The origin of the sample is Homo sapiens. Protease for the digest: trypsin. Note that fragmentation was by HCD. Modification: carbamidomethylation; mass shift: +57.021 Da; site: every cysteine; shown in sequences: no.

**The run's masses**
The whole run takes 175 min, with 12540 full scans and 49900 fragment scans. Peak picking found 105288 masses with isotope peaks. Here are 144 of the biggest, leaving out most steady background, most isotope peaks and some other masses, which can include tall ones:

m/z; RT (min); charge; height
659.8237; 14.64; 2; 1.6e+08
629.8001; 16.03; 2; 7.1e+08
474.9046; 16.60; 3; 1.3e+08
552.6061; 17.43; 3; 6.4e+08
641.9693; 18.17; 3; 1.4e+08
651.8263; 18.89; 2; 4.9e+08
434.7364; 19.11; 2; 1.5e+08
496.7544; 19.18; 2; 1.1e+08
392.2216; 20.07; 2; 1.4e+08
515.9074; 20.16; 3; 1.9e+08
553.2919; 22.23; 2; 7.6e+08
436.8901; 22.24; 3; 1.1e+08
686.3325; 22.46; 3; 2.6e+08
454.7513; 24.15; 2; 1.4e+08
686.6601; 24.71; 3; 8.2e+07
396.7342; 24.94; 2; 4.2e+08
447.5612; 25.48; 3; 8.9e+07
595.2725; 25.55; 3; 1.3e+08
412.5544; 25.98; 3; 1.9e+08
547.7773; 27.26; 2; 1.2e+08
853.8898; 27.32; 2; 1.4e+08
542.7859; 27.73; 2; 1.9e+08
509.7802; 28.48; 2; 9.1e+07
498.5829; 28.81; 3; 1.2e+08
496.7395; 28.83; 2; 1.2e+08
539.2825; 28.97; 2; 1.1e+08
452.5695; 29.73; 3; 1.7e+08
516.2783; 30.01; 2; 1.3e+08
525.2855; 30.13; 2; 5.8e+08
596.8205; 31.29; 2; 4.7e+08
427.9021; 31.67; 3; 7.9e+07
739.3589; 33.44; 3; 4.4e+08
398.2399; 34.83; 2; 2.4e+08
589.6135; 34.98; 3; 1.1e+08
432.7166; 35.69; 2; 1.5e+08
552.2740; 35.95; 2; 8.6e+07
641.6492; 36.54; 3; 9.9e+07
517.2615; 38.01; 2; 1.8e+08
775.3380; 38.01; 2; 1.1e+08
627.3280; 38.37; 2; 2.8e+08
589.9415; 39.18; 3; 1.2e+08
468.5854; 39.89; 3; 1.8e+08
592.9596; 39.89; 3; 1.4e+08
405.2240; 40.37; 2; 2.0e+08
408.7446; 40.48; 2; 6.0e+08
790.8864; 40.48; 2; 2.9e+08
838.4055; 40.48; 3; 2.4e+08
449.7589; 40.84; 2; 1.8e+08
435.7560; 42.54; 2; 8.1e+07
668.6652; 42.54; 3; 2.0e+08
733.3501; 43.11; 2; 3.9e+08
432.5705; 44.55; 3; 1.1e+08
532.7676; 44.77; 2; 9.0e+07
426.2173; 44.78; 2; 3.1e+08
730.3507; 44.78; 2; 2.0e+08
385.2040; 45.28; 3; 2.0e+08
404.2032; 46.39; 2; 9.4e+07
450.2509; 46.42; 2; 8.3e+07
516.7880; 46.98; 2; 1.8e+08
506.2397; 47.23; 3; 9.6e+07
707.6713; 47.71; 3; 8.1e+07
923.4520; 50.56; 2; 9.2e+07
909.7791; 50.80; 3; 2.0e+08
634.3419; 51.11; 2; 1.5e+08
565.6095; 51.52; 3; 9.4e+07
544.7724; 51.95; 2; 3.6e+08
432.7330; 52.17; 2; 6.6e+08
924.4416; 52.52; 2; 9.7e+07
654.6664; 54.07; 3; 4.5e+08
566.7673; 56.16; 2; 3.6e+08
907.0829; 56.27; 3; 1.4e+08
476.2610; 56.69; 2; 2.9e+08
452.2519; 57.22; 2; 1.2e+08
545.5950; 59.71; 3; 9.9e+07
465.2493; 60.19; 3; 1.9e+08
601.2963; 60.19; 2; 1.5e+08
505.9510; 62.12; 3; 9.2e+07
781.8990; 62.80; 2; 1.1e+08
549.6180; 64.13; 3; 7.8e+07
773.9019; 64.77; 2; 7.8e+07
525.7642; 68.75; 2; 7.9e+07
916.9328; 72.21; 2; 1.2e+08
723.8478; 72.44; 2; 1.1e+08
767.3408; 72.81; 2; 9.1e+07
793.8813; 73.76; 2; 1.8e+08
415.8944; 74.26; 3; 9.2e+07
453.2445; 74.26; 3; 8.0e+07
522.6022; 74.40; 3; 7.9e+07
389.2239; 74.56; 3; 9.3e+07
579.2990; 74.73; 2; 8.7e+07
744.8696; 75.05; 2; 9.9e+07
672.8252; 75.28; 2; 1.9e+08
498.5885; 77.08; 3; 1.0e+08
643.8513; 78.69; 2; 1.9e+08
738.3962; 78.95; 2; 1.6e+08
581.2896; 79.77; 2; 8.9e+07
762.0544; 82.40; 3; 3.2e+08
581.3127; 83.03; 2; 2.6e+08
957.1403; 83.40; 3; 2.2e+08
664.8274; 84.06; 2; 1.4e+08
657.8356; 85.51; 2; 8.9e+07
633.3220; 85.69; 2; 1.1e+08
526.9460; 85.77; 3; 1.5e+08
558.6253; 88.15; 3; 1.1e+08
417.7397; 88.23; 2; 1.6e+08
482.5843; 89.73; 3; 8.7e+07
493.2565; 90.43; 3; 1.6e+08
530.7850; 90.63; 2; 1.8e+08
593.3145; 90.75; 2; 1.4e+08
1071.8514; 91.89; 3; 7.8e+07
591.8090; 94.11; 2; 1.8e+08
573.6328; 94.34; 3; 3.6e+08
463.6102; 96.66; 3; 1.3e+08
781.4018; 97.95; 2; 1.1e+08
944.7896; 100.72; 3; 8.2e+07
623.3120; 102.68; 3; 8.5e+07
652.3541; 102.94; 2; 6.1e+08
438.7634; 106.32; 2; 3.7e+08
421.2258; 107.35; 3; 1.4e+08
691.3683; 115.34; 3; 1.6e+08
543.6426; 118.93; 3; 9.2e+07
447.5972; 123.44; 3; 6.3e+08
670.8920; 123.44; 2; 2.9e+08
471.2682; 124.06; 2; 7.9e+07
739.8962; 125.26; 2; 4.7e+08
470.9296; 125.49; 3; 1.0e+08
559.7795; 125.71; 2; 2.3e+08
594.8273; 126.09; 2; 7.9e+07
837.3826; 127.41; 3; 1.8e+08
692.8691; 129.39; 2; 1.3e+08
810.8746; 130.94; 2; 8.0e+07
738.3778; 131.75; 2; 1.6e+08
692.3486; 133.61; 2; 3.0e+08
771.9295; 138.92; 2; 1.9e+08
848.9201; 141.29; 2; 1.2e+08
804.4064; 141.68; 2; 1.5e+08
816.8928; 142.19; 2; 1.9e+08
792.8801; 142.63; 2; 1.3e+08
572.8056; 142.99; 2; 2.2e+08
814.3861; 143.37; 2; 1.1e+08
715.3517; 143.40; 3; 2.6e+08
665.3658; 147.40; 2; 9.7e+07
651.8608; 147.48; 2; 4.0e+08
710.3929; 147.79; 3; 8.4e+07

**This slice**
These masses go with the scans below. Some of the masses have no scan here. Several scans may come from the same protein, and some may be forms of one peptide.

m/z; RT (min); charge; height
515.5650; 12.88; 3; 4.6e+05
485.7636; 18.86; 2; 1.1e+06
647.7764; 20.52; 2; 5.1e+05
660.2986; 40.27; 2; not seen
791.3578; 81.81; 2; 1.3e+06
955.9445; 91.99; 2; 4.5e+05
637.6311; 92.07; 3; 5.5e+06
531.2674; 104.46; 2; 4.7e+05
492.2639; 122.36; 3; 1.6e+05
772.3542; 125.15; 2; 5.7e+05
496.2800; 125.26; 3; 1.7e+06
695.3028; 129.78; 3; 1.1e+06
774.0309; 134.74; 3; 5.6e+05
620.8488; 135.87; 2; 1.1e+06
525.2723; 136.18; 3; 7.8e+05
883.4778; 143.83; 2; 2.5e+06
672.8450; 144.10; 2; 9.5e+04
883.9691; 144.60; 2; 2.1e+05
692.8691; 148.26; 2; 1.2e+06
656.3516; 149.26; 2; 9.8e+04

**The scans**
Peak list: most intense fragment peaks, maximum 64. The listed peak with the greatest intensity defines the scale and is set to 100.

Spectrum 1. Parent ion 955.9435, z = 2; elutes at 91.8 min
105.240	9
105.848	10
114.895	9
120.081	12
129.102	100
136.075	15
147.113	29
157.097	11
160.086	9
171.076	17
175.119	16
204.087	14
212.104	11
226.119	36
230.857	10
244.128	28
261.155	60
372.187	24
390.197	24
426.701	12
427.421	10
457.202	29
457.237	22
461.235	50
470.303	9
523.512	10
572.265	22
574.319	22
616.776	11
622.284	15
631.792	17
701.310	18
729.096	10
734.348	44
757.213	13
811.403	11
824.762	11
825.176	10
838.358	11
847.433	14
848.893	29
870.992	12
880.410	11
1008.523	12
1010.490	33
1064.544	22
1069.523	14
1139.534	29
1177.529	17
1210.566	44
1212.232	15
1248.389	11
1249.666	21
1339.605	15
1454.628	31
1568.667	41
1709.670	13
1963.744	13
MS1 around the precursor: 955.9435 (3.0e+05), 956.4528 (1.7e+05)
What each peak is: 147.11 is y1 +K; 261.16 is y2 +N; 390.20 is y3 +E; 461.24 is y4 +A; 574.32 is y5 +I; 734.35 is y6 +C; 847.43 is y7 +I; 1010.49 is y8 +Y; 1139.53 is y9 +E; 1210.57 is y10 +A; 1339.61 is y11 +E; 1454.63 is y12 +D; 1568.67 is y13 +N; 848.89 is y14^2 +K; 457.24 is b4; 572.27 is b5 +D; 701.31 is b6 +E; 1177.53 is b10; 129.10 is y1-H2O; 244.13 is y2-NH3; 372.19 is y3-H2O; 136.08 is Imm-Y
Shortlist:
- VDKNDEAEYICIAENK [99%]

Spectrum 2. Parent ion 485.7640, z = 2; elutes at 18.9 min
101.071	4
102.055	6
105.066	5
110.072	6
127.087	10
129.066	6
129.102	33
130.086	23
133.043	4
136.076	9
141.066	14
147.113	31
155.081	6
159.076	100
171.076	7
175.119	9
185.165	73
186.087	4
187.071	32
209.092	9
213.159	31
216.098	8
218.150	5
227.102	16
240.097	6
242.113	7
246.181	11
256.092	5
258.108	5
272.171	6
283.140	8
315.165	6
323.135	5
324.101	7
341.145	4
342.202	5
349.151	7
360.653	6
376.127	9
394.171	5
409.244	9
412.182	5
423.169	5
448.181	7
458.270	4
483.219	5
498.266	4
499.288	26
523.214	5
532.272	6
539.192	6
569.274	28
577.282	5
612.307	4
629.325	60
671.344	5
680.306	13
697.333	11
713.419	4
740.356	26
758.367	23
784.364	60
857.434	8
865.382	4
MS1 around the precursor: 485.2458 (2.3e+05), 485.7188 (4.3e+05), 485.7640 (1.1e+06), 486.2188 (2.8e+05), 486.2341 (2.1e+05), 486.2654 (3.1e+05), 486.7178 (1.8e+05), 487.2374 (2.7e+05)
What each peak is: 147.11 is y1 +K; 218.15 is y2 +A; 532.27 is y5 +GQE; 629.33 is y6 +P; 315.17 is y6^2; 758.37 is y7 +E; 857.43 is y8 +V; 213.16 is b2 +IV; 342.20 is b3 +E; 129.10 is y1-H2O; 130.09 is y1-NH3; 740.36 is y7-H2O; 185.17 is a2; 283.14 is PGQ internal; 412.18 is EPGQ internal; 483.22 is PGQEA internal; 101.07 is Imm-Q; 102.06 is Imm-E
Shortlist:
- IVEPGQEAK [99%]

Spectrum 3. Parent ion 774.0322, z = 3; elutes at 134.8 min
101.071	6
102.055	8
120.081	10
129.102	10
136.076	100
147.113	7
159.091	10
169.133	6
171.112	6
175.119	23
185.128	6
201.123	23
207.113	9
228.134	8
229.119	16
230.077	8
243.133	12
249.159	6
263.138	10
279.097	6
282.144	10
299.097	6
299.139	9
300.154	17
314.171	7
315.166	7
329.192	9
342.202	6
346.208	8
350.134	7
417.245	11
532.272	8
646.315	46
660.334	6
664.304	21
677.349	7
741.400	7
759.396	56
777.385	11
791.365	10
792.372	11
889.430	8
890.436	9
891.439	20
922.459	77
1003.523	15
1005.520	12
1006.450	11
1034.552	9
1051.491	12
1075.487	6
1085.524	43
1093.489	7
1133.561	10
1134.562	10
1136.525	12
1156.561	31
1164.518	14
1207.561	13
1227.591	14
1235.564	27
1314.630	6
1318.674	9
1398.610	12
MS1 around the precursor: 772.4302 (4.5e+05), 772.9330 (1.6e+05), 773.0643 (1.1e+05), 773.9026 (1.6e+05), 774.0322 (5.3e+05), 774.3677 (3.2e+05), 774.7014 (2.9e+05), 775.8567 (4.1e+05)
What each peak is: 175.12 is y1 +R; 417.25 is y3 +LE; 532.27 is y4 +D; 646.32 is y5 +N; 759.40 is y6 +L; 922.46 is y7 +Y; 1085.52 is y8 +Y; 1156.56 is y9 +A; 1227.59 is y10 +A; 1314.63 is y11 +S; 664.30 is b5; 777.39 is b6 +L; 891.44 is b7 +N; 1006.45 is b8 +D; 1093.49 is b9 +S; 1164.52 is b10 +A; 1235.56 is b11 +A; 1075.49 is b9-H2O; 1136.53 is a10; 1207.56 is a11; 201.12 is DL-CO internal; 228.13 is LN internal; 229.12 is DL internal; 230.08 is ND internal; 243.13 is LE internal; 101.07 is Imm-Q; 102.06 is Imm-E; 136.08 is Imm-Y
Shortlist:
- SREYQLNDSAAYYLNDLER [99%]

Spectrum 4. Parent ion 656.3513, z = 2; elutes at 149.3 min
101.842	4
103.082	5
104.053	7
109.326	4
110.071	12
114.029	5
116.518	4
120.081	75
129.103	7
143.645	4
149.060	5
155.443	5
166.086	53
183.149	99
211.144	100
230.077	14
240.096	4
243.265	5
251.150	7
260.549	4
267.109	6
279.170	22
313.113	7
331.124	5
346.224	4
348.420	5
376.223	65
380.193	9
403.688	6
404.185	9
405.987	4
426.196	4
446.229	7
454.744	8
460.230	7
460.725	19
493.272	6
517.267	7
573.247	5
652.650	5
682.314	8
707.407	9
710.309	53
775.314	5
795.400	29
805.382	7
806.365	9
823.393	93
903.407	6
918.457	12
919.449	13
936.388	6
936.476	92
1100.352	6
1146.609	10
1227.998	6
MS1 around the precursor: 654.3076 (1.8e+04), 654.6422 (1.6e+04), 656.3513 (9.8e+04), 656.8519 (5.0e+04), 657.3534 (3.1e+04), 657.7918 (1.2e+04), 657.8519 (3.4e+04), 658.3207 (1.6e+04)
What each peak is: 166.09 is y1 +F; 279.17 is y2 +L; 376.22 is y3 +P; 230.08 is b2 +DN; 331.12 is b3 +T; 573.25 is b5 +IE; 710.31 is b6 +H; 823.39 is b7 +L; 936.48 is b8 +L; 517.27 is b9^2 +P; 1146.61 is b10 +L; 313.11 is b3-H2O; 426.20 is b4-H2O; 805.38 is b7-H2O; 806.37 is b7-NH3; 403.69 is b7-NH3^2; 919.45 is b8-NH3; 460.23 is b8-NH3^2; 682.31 is a6; 795.40 is a7; 183.15 is LP-CO internal; 211.14 is LP internal; 251.15 is HL internal; 267.11 is EH internal; 380.19 is IEH internal; 493.27 is IEHL internal; 110.07 is Imm-H; 120.08 is Imm-F
Shortlist:
- DNTIEHLLPLF [99%]

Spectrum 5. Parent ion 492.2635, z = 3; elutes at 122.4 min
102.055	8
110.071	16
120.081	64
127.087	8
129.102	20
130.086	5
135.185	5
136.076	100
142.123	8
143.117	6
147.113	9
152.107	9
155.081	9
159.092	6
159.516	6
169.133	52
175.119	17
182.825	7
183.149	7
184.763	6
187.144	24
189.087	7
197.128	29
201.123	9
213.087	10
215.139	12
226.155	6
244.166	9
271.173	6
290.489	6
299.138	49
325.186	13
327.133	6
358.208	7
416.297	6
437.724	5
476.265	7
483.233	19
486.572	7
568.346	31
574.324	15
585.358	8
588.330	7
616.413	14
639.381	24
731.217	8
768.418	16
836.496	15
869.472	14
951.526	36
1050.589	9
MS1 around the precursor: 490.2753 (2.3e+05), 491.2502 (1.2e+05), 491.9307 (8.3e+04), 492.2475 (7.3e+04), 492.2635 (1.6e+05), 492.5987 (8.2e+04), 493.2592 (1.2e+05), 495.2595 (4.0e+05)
What each peak is: 175.12 is y1 +R; 416.30 is y3 +LK; 616.41 is y5 +SL; 836.50 is y7 +GY; 951.53 is y8 +D; 476.27 is y8^2; 1050.59 is y9 +V; 574.32 is y10^2 +P; 327.13 is b2 +YY; 299.14 is a2; 136.08 is Imm-Y
Shortlist:
- YYPVDGYSLLKR at M+1 [99%]

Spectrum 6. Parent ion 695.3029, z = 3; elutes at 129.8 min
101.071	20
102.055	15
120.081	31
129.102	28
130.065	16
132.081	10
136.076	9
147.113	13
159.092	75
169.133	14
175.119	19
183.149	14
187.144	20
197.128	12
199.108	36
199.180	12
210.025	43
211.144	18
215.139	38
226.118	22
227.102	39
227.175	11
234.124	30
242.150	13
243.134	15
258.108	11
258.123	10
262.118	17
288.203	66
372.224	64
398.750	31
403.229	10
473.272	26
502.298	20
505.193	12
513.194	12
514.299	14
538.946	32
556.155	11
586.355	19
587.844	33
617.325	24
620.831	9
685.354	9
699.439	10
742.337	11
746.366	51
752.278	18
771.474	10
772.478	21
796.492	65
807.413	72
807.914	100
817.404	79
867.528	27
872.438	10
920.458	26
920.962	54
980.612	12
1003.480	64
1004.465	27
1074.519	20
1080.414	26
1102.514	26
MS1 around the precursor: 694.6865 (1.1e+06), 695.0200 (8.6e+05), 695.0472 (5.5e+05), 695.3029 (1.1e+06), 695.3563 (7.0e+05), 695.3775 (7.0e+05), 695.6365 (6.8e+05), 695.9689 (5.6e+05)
What each peak is: none made
Shortlist: unknown

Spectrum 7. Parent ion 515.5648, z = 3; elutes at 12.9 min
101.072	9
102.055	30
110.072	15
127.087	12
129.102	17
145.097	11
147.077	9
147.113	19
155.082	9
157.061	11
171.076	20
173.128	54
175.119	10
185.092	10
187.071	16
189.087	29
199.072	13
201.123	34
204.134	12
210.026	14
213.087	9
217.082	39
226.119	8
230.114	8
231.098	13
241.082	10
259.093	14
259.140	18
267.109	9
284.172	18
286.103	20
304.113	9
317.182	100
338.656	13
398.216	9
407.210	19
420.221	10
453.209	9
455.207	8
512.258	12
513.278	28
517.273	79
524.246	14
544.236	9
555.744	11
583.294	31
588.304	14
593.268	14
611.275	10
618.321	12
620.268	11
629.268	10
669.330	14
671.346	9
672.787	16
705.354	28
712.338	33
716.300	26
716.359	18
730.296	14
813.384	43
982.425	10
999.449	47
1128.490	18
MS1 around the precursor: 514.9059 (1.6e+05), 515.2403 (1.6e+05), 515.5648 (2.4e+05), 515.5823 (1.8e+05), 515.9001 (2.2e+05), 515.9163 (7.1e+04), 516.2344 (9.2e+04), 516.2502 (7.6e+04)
What each peak is: 147.11 is y1 +K; 284.17 is y2 +H; 398.22 is y3 +N; 512.26 is y4 +N; 583.29 is y5 +A; 712.34 is y6 +E; 813.38 is y7 +T; 999.45 is y9 +GE; 1128.49 is y10 +E; 629.27 is y11^2 +E; 672.79 is y12^2 +S; 716.30 is y13^2 +S; 201.12 is b2 +IS; 129.10 is y1-H2O; 982.43 is y9-NH3; 555.74 is y10-H2O^2; 620.27 is y11-H2O^2; 173.13 is a2; 286.10 is SSE-H2O internal; 304.11 is SSE internal; 102.06 is Imm-E; 110.07 is Imm-H
Shortlist:
- ISSEEGETEANNHK [99%]

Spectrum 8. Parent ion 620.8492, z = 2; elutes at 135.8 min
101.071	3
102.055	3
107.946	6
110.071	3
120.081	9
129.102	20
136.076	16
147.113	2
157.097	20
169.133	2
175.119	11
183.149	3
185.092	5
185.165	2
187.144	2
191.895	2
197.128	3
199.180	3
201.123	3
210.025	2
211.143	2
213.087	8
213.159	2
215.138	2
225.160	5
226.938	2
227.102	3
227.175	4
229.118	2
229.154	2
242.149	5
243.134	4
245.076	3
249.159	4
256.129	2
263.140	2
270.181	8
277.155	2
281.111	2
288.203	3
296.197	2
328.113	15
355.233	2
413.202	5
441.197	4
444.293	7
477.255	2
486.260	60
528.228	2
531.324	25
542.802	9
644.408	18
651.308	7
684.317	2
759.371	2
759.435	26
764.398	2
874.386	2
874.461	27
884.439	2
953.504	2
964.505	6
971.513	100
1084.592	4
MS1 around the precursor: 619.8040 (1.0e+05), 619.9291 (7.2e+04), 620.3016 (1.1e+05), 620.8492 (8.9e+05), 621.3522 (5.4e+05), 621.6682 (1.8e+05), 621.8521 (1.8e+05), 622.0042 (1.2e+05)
What each peak is: 175.12 is y1 +R; 288.20 is y2 +I; 444.29 is y4 +GV; 531.32 is y5 +S; 644.41 is y6 +L; 759.44 is y7 +D; 874.46 is y8 +D; 971.51 is y9 +P; 486.26 is y9^2; 1084.59 is y10 +L; 542.80 is y10^2; 157.10 is b2 +GV; 270.18 is b3 +L; 477.26 is y9-H2O^2; 129.10 is a2; 183.15 is LP-CO internal; 185.09 is PD-CO internal; 185.17 is VL-CO internal; 201.12 is LS internal; 211.14 is LP internal; 213.09 is PD internal; 213.16 is VL internal; 229.12 is DL internal; 328.11 is PDD internal; 441.20 is LPDD internal; 528.23 is PDDLS internal
Shortlist:
- GVLPDDLSGVIR [99%]

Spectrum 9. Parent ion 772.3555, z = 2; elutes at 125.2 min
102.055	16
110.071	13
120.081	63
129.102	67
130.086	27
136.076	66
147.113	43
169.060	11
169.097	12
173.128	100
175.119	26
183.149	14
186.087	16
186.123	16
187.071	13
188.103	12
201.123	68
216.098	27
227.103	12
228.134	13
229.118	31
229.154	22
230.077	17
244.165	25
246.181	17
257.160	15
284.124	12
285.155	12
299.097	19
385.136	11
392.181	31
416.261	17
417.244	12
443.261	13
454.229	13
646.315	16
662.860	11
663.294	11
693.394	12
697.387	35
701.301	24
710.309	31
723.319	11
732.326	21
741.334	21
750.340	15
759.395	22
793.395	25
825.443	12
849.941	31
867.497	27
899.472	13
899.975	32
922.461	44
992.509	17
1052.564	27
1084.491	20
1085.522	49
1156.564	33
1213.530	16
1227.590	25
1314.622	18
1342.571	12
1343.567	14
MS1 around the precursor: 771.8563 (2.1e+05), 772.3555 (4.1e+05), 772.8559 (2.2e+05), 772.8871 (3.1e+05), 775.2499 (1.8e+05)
Against scan 3, the neutral mass is about 776.38 Da lighter. The peaks in common include that scan's y3, y5, y6, y7, y8, y9, y10 and y11. Shifted by that mass: scan 3's b8 to 230.08 (b2 here).
What each peak is: 175.12 is y1 +R; 417.24 is y3 +LE; 646.32 is y5 +ND; 759.40 is y6 +L; 922.46 is y7 +Y; 1085.52 is y8 +Y; 1156.56 is y9 +A; 1227.59 is y10 +A; 1314.62 is y11 +S; 230.08 is b2 +ND; 299.10 is b3-H2O; 102.06 is Imm-E; 136.08 is Imm-Y
Shortlist:
- NDSAAYYLNDLER [99%]

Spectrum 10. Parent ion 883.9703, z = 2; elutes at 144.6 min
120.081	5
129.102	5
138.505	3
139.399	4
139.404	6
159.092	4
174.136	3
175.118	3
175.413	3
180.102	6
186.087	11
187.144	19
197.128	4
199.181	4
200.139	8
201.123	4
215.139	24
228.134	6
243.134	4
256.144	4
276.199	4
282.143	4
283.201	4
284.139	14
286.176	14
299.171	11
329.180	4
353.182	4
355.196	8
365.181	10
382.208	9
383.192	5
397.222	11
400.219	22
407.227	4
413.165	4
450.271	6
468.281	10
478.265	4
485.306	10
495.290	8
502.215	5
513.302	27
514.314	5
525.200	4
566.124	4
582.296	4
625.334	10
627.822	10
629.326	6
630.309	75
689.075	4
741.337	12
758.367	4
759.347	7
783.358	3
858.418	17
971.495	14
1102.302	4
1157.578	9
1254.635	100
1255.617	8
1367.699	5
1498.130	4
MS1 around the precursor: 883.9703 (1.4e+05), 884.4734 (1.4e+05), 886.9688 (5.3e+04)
What each peak is: 630.31 is y6; 759.35 is y7 +E; 858.42 is y8 +V; 971.50 is y9 +I; 1157.58 is y10 +W; 1254.64 is y11 +P; 627.82 is y11^2; 215.14 is b2 +TL; 286.18 is b3 +A; 400.22 is b4 +N; 513.30 is b5 +L; 129.10 is y1-H2O; 200.14 is y2-H2O; 201.12 is y2-NH3; 329.18 is y3-H2O; 741.34 is y7-H2O; 197.13 is b2-H2O; 382.21 is b4-H2O; 383.19 is b4-NH3; 495.29 is b5-H2O; 187.14 is a2; 485.31 is a5; 186.09 is AN internal; 228.13 is NL internal; 256.14 is PW-CO internal; 284.14 is PW internal; 299.17 is LAN internal; 397.22 is LPW internal; 413.17 is EPGQ(+0.98) internal; 625.33 is PWIVE internal; 159.09 is Imm-W
Shortlist:
- TLANLPWIVEPGQ(+0.98)EAK [95%]

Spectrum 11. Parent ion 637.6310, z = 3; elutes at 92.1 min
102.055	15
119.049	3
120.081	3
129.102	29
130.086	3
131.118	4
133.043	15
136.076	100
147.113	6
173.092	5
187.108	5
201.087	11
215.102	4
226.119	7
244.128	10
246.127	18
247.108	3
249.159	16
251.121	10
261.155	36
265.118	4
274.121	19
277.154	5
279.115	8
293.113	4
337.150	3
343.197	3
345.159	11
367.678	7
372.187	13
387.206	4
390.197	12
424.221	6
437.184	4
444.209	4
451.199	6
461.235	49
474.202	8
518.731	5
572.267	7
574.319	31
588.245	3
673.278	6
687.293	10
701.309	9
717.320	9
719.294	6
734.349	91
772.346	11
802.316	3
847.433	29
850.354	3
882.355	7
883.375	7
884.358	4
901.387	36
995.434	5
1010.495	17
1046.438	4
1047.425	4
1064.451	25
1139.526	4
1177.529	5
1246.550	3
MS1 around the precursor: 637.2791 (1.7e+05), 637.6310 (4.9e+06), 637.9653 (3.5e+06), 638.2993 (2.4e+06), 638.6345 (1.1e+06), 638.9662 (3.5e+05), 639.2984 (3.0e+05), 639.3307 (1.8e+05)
Same neutral mass as scan 1, at another charge and at about the same time. Shared peaks include scan 1's y1, y2, y3, y4, y5, y6, y7 and y8.
What each peak is: 147.11 is y1 +K; 261.16 is y2 +N; 390.20 is y3 +E; 461.24 is y4 +A; 574.32 is y5 +I; 734.35 is y6 +C; 367.68 is y6^2; 847.43 is y7 +I; 424.22 is y7^2; 1010.50 is y8 +Y; 215.10 is b2 +VD; 343.20 is b3 +K; 572.27 is b5 +ND; 701.31 is b6 +E; 772.35 is b7 +A; 901.39 is b8 +E; 451.20 is b8^2; 1064.45 is b9 +Y; 1177.53 is b10 +I; 129.10 is y1-H2O; 130.09 is y1-NH3; 244.13 is y2-NH3; 372.19 is y3-H2O; 444.21 is y4-NH3; 717.32 is y6-NH3; 883.38 is b8-H2O; 884.36 is b8-NH3; 1046.44 is b9-H2O; 1047.43 is b9-NH3; 187.11 is a2; 173.09 is EA-CO internal; 201.09 is EA internal; 246.13 is IC-CO internal; 249.16 is YI-CO internal; 265.12 is EY-CO internal; 274.12 is IC internal; 277.15 is YI internal; 293.11 is EY internal; 345.16 is CIA internal; 387.21 is ICI internal; 437.18 is YIC internal; 474.20 is CIAE internal; 102.06 is Imm-E; 133.04 is Imm-C(cam); 136.08 is Imm-Y
Shortlist:
- VDKNDEAEYICIAENK [99%]

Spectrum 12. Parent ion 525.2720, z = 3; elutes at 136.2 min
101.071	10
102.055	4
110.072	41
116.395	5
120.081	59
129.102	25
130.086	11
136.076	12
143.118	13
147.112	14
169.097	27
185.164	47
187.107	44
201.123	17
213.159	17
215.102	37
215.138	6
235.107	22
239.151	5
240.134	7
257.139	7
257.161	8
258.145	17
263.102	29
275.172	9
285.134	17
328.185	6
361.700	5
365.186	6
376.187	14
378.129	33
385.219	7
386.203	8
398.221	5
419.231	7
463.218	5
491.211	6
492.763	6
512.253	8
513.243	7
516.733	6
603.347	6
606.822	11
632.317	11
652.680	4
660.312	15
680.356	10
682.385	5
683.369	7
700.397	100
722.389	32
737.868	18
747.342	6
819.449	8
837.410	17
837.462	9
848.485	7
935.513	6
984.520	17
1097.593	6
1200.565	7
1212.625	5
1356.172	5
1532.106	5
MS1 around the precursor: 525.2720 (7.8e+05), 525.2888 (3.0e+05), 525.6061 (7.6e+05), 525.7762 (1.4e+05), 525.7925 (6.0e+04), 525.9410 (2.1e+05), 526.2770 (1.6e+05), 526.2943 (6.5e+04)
What each peak is: 147.11 is y1 +K; 275.17 is y2 +Q; 603.35 is y5 +SLQ; 700.40 is y6 +P; 837.46 is y7 +H; 419.23 is y7^2; 984.52 is y8 +F; 492.76 is y8^2; 1097.59 is y9 +I; 1212.63 is y10 +D; 606.82 is y10^2; 680.36 is y11^2 +F; 737.87 is y12^2 +D; 215.10 is b2 +VD; 129.10 is y1-H2O; 130.09 is y1-NH3; 257.16 is y2-H2O; 258.15 is y2-NH3; 385.22 is y3-H2O; 386.20 is y3-NH3; 682.39 is y6-H2O; 683.37 is y6-NH3; 819.45 is y7-H2O; 187.11 is a2; 201.12 is SL internal; 235.11 is DF-CO internal; 257.14 is FH-CO internal; 263.10 is DF internal; 285.13 is FH internal; 376.19 is FDI internal; 378.13 is DFD internal; 398.22 is IFH internal; 491.21 is DFDI internal; 513.24 is DIFH internal; 101.07 is Imm-Q; 110.07 is Imm-H; 120.08 is Imm-F
Shortlist:
- VDFDIFHPSLQQK [99%]

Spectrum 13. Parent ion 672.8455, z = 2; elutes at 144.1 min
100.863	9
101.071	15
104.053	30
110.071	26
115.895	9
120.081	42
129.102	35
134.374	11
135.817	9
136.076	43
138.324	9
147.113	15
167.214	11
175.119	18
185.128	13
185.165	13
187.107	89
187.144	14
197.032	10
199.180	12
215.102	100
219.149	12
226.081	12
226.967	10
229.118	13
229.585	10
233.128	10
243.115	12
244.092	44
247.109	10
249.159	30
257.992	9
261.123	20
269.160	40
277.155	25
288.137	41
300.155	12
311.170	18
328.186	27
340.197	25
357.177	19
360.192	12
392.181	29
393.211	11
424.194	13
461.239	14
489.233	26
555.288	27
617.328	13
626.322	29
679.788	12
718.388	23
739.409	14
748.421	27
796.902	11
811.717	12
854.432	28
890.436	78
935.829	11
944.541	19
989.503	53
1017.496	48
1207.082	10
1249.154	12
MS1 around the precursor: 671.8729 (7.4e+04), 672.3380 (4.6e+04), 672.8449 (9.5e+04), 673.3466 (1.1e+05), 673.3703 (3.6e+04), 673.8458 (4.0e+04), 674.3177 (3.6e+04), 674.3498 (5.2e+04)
What each peak is: 269.16 is y2 +HL; 340.20 is y3 +A; 555.29 is y5 +SQ; 626.32 is y6 +A; 739.41 is y7 +I; 854.43 is y8 +D; 1017.50 is y9 +Y; 215.10 is b2 +DV; 328.19 is b3 +I; 187.11 is a2; 300.16 is DIA internal; 392.18 is IYD internal; 424.19 is SQAH internal; 101.07 is Imm-Q; 110.07 is Imm-H; 136.08 is Imm-Y
Shortlist:
- DVIYDIASQAHL [99%]

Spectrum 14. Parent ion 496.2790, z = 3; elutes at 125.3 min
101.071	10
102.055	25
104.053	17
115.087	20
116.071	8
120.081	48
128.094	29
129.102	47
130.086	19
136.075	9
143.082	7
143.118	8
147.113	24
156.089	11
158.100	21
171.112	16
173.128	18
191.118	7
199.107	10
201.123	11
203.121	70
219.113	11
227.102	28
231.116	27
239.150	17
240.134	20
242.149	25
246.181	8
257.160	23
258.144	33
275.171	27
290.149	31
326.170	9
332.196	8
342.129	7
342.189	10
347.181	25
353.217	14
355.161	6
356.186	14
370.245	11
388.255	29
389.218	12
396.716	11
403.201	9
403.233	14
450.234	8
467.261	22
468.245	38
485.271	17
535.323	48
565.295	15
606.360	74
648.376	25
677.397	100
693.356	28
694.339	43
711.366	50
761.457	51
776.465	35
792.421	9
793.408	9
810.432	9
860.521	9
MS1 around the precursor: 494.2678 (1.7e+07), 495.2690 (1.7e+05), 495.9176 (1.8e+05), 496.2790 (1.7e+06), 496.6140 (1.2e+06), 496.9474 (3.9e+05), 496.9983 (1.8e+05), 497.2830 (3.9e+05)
What each peak is: 147.11 is y1 +K; 275.17 is y2 +Q; 388.26 is y3 +L; 535.32 is y4 +F; 606.36 is y5 +A; 677.40 is y6 +A; 776.47 is y7 +V; 257.16 is b2 +QK; 370.25 is b3 +I; 485.27 is b4 +D; 711.37 is b6 +PE; 356.19 is b6^2; 810.43 is b7 +V; 129.10 is y1-H2O; 130.09 is y1-NH3; 258.14 is y2-NH3; 239.15 is b2-H2O; 240.13 is b2-NH3; 120.08 is b2-H2O^2; 353.22 is b3-NH3; 467.26 is b4-H2O; 468.25 is b4-NH3; 565.30 is b5-NH3; 693.36 is b6-H2O; 694.34 is b6-NH3; 347.18 is b6-H2O^2; 792.42 is b7-H2O; 793.41 is b7-NH3; 396.72 is b7-H2O^2; 101.07 is a1; 115.09 is AA-CO internal; 143.08 is AA internal; 143.12 is VA-CO internal; 171.11 is VA internal; 191.12 is AF-CO internal; 199.11 is PE-CO internal; 219.11 is AF internal; 227.10 is PE internal; 242.15 is LQ internal; 290.15 is AAF internal; 326.17 is IDP internal; 332.20 is AFL internal; 342.13 is DPE internal; 389.22 is FLQ internal; 403.23 is AAFL internal; 102.06 is Imm-E
Shortlist:
- QKIDPEVAAFLQK [99%]

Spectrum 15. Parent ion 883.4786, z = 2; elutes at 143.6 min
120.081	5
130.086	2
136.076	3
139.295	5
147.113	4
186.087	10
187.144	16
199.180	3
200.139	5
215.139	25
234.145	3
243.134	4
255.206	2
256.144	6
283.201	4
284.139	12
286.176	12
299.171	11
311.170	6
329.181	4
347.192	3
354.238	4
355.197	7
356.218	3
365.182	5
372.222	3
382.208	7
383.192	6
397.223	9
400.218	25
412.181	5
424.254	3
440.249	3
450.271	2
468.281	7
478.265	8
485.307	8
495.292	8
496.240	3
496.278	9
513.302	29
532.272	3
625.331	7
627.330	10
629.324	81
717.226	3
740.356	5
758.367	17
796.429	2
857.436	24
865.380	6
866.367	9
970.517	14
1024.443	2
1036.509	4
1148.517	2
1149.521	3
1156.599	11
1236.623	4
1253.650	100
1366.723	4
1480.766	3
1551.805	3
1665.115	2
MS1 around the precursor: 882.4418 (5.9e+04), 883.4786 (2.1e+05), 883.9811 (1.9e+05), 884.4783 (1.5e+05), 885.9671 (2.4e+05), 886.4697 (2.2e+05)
Against scan 10, this peptide measures about 0.98 Da lighter. Shared peaks include that scan's b2, b3, b4 and b5. Shifted by that mass: scan 10's y6 to 629.32, y7 to 758.37, y8 to 857.44, y9 to 970.52, y10 to 1156.60.
What each peak is: 147.11 is y1 +K; 347.19 is y3 +EA; 532.27 is y5 +GQ; 629.32 is y6 +P; 758.37 is y7 +E; 857.44 is y8 +V; 970.52 is y9 +I; 1156.60 is y10 +W; 1253.65 is y11 +P; 627.33 is y11^2; 1366.72 is y12 +L; 1480.77 is y13 +N; 1551.81 is y14 +A; 215.14 is b2 +TL; 286.18 is b3 +A; 400.22 is b4 +N; 513.30 is b5 +L; 796.43 is b7 +PW; 130.09 is y1-NH3; 200.14 is y2-H2O; 329.18 is y3-H2O; 740.36 is y7-H2O; 1236.62 is y11-NH3; 382.21 is b4-H2O; 383.19 is b4-NH3; 495.29 is b5-H2O; 496.28 is b5-NH3; 187.14 is a2; 372.22 is a4; 485.31 is a5; 186.09 is AN internal; 256.14 is PW-CO internal; 284.14 is PW internal; 299.17 is LAN internal; 397.22 is LPW internal; 412.18 is EPGQ internal; 625.33 is PWIVE internal
Shortlist:
- TLANLPWIVEPGQEAK [99%]

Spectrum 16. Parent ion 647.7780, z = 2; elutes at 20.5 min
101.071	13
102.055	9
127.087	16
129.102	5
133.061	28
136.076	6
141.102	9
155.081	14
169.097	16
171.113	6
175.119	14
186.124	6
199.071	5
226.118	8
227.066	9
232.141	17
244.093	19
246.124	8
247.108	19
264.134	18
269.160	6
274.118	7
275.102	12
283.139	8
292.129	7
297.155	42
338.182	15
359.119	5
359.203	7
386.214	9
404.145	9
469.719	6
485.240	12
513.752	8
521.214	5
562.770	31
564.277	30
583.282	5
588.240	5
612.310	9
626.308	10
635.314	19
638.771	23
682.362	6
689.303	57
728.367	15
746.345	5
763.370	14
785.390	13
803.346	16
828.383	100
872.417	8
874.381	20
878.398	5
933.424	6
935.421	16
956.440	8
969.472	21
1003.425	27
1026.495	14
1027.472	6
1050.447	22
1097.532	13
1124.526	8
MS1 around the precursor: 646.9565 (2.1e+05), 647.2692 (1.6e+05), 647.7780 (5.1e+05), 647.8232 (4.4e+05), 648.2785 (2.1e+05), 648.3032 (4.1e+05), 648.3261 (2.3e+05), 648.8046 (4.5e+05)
What each peak is: 175.12 is y1 +R; 232.14 is y2 +G; 521.21 is y4 +CE; 689.30 is y6 +PA; 803.35 is y7 +N; 874.38 is y8 +A; 1003.43 is y9 +E; 292.13 is b2 +QY; 274.12 is b2-H2O; 275.10 is b2-NH3; 404.15 is b3-NH3; 588.24 is b5-H2O; 101.07 is a1; 264.13 is a2; 638.77 is prec-H2O^2; 283.14 is ANP internal; 102.06 is Imm-E; 136.08 is Imm-Y
Shortlist:
- QYEANPACEGR [99%]

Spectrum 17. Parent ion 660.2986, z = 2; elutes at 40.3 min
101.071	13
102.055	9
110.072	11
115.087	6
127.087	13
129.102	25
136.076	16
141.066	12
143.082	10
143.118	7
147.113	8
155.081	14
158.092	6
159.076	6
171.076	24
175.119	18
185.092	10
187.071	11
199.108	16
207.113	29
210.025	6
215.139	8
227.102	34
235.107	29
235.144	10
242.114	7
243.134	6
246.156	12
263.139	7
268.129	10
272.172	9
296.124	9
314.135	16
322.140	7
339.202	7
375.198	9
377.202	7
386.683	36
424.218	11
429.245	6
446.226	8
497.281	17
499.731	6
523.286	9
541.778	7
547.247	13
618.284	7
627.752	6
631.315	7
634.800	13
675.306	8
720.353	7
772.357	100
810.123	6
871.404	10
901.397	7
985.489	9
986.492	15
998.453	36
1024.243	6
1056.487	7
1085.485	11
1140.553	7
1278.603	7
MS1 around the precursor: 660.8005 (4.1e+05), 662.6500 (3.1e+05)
What each peak is: 175.12 is y1 +R; 246.16 is y2 +A; 375.20 is y3 +E; 547.25 is y5 +GD; 618.28 is y6 +A; 675.31 is y7 +G; 772.36 is y8 +P; 386.68 is y8^2; 901.40 is y9 +E; 998.45 is y10 +P; 499.73 is y10^2; 1085.49 is y11 +S; 235.11 is b2 +SF; 322.14 is b3 +S; 158.09 is y1-NH3; 207.11 is a2; 296.12 is SPE-H2O internal; 314.14 is SPE internal; 102.06 is Imm-E
Shortlist:
- SFSPEPGAGDEAR [99%]

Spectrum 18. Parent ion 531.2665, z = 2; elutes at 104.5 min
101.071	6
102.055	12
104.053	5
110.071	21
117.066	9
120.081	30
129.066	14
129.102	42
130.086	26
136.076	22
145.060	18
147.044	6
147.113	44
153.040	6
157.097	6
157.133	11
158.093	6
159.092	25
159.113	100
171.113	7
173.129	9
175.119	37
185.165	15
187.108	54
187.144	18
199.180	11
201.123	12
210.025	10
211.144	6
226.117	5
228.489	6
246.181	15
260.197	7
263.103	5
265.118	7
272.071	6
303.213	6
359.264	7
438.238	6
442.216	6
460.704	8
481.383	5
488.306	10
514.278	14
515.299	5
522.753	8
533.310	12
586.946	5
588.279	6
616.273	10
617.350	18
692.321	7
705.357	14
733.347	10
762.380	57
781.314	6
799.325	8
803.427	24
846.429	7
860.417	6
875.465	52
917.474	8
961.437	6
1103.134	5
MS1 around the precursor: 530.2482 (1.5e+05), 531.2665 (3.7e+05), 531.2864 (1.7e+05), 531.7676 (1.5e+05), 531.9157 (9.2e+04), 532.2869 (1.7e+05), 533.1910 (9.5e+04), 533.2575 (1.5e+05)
What each peak is: 147.11 is y1 +K; 246.18 is y2 +V; 359.26 is y3 +L; 488.31 is y4 +E; 617.35 is y5 +E; 803.43 is y6 +W; 917.47 is y7 +N; 145.06 is b2 +SG; 129.10 is y1-H2O; 130.09 is y1-NH3; 799.33 is b7-NH3; 117.07 is a2; 522.75 is prec-NH3^2; 102.06 is Imm-E; 159.09 is Imm-W
Shortlist:
- SGNWEELVK [99%]

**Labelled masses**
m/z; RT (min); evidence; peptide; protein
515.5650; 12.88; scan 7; ISSEEGETEANNHK; UBA2
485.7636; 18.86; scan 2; IVEPGQEAK; ANKS1B (or a close relative)
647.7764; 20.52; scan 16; QYEANPACEGR; RASGRF2
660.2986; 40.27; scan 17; SFSPEPGAGDEAR; BRSK1
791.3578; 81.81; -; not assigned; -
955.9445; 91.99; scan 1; VDKNDEAEYICIAENK; NCAM1
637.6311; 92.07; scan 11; VDKNDEAEYICIAENK; NCAM1
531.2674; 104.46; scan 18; SGNWEELVK; CLTC
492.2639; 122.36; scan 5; YYPVDGYSLLKR at M+1; ANKS1B (or a close relative)
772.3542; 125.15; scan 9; NDSAAYYLNDLER; GNAI2
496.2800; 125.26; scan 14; QKIDPEVAAFLQK; PMM1
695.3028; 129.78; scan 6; not assigned; -
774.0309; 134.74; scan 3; SREYQLNDSAAYYLNDLER; GNAI2
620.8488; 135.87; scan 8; GVLPDDLSGVIR; GNAI2
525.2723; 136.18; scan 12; VDFDIFHPSLQQK; NDUFAF6
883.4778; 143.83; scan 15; TLANLPWIVEPGQEAK; ANKS1B (or a close relative)
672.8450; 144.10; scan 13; DVIYDIASQAHL; NDUFAF6
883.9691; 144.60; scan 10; TLANLPWIVEPGQ(+0.98)EAK; ANKS1B (or a close relative)
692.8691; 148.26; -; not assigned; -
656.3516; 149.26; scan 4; DNTIEHLLPLF; PPP2R1A

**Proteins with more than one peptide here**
- Scans 2, 5, 10 and 15: 3 peptides of Isoform 3 of Ankyrin repeat and sterile alpha motif domain-containing protein 1B (ANKS1B, Q7Z6G8-3). These scans cover residues 14-25 and 483-498 of its 510 residues. Each could also come from a close relative.
- Scans 3, 8 and 9: 3 peptides of Guanine nucleotide-binding protein G(i) subunit alpha-2 (GNAI2, P04899). These scans cover residues 118-129 and 144-162 of its 355 residues.
- Scans 12 and 13: 2 peptides of NADH dehydrogenase (ubiquinone) complex I, assembly factor 6 (NDUFAF6, Q330K2). These scans cover residues 257-268 and 304-316 of its 333 residues.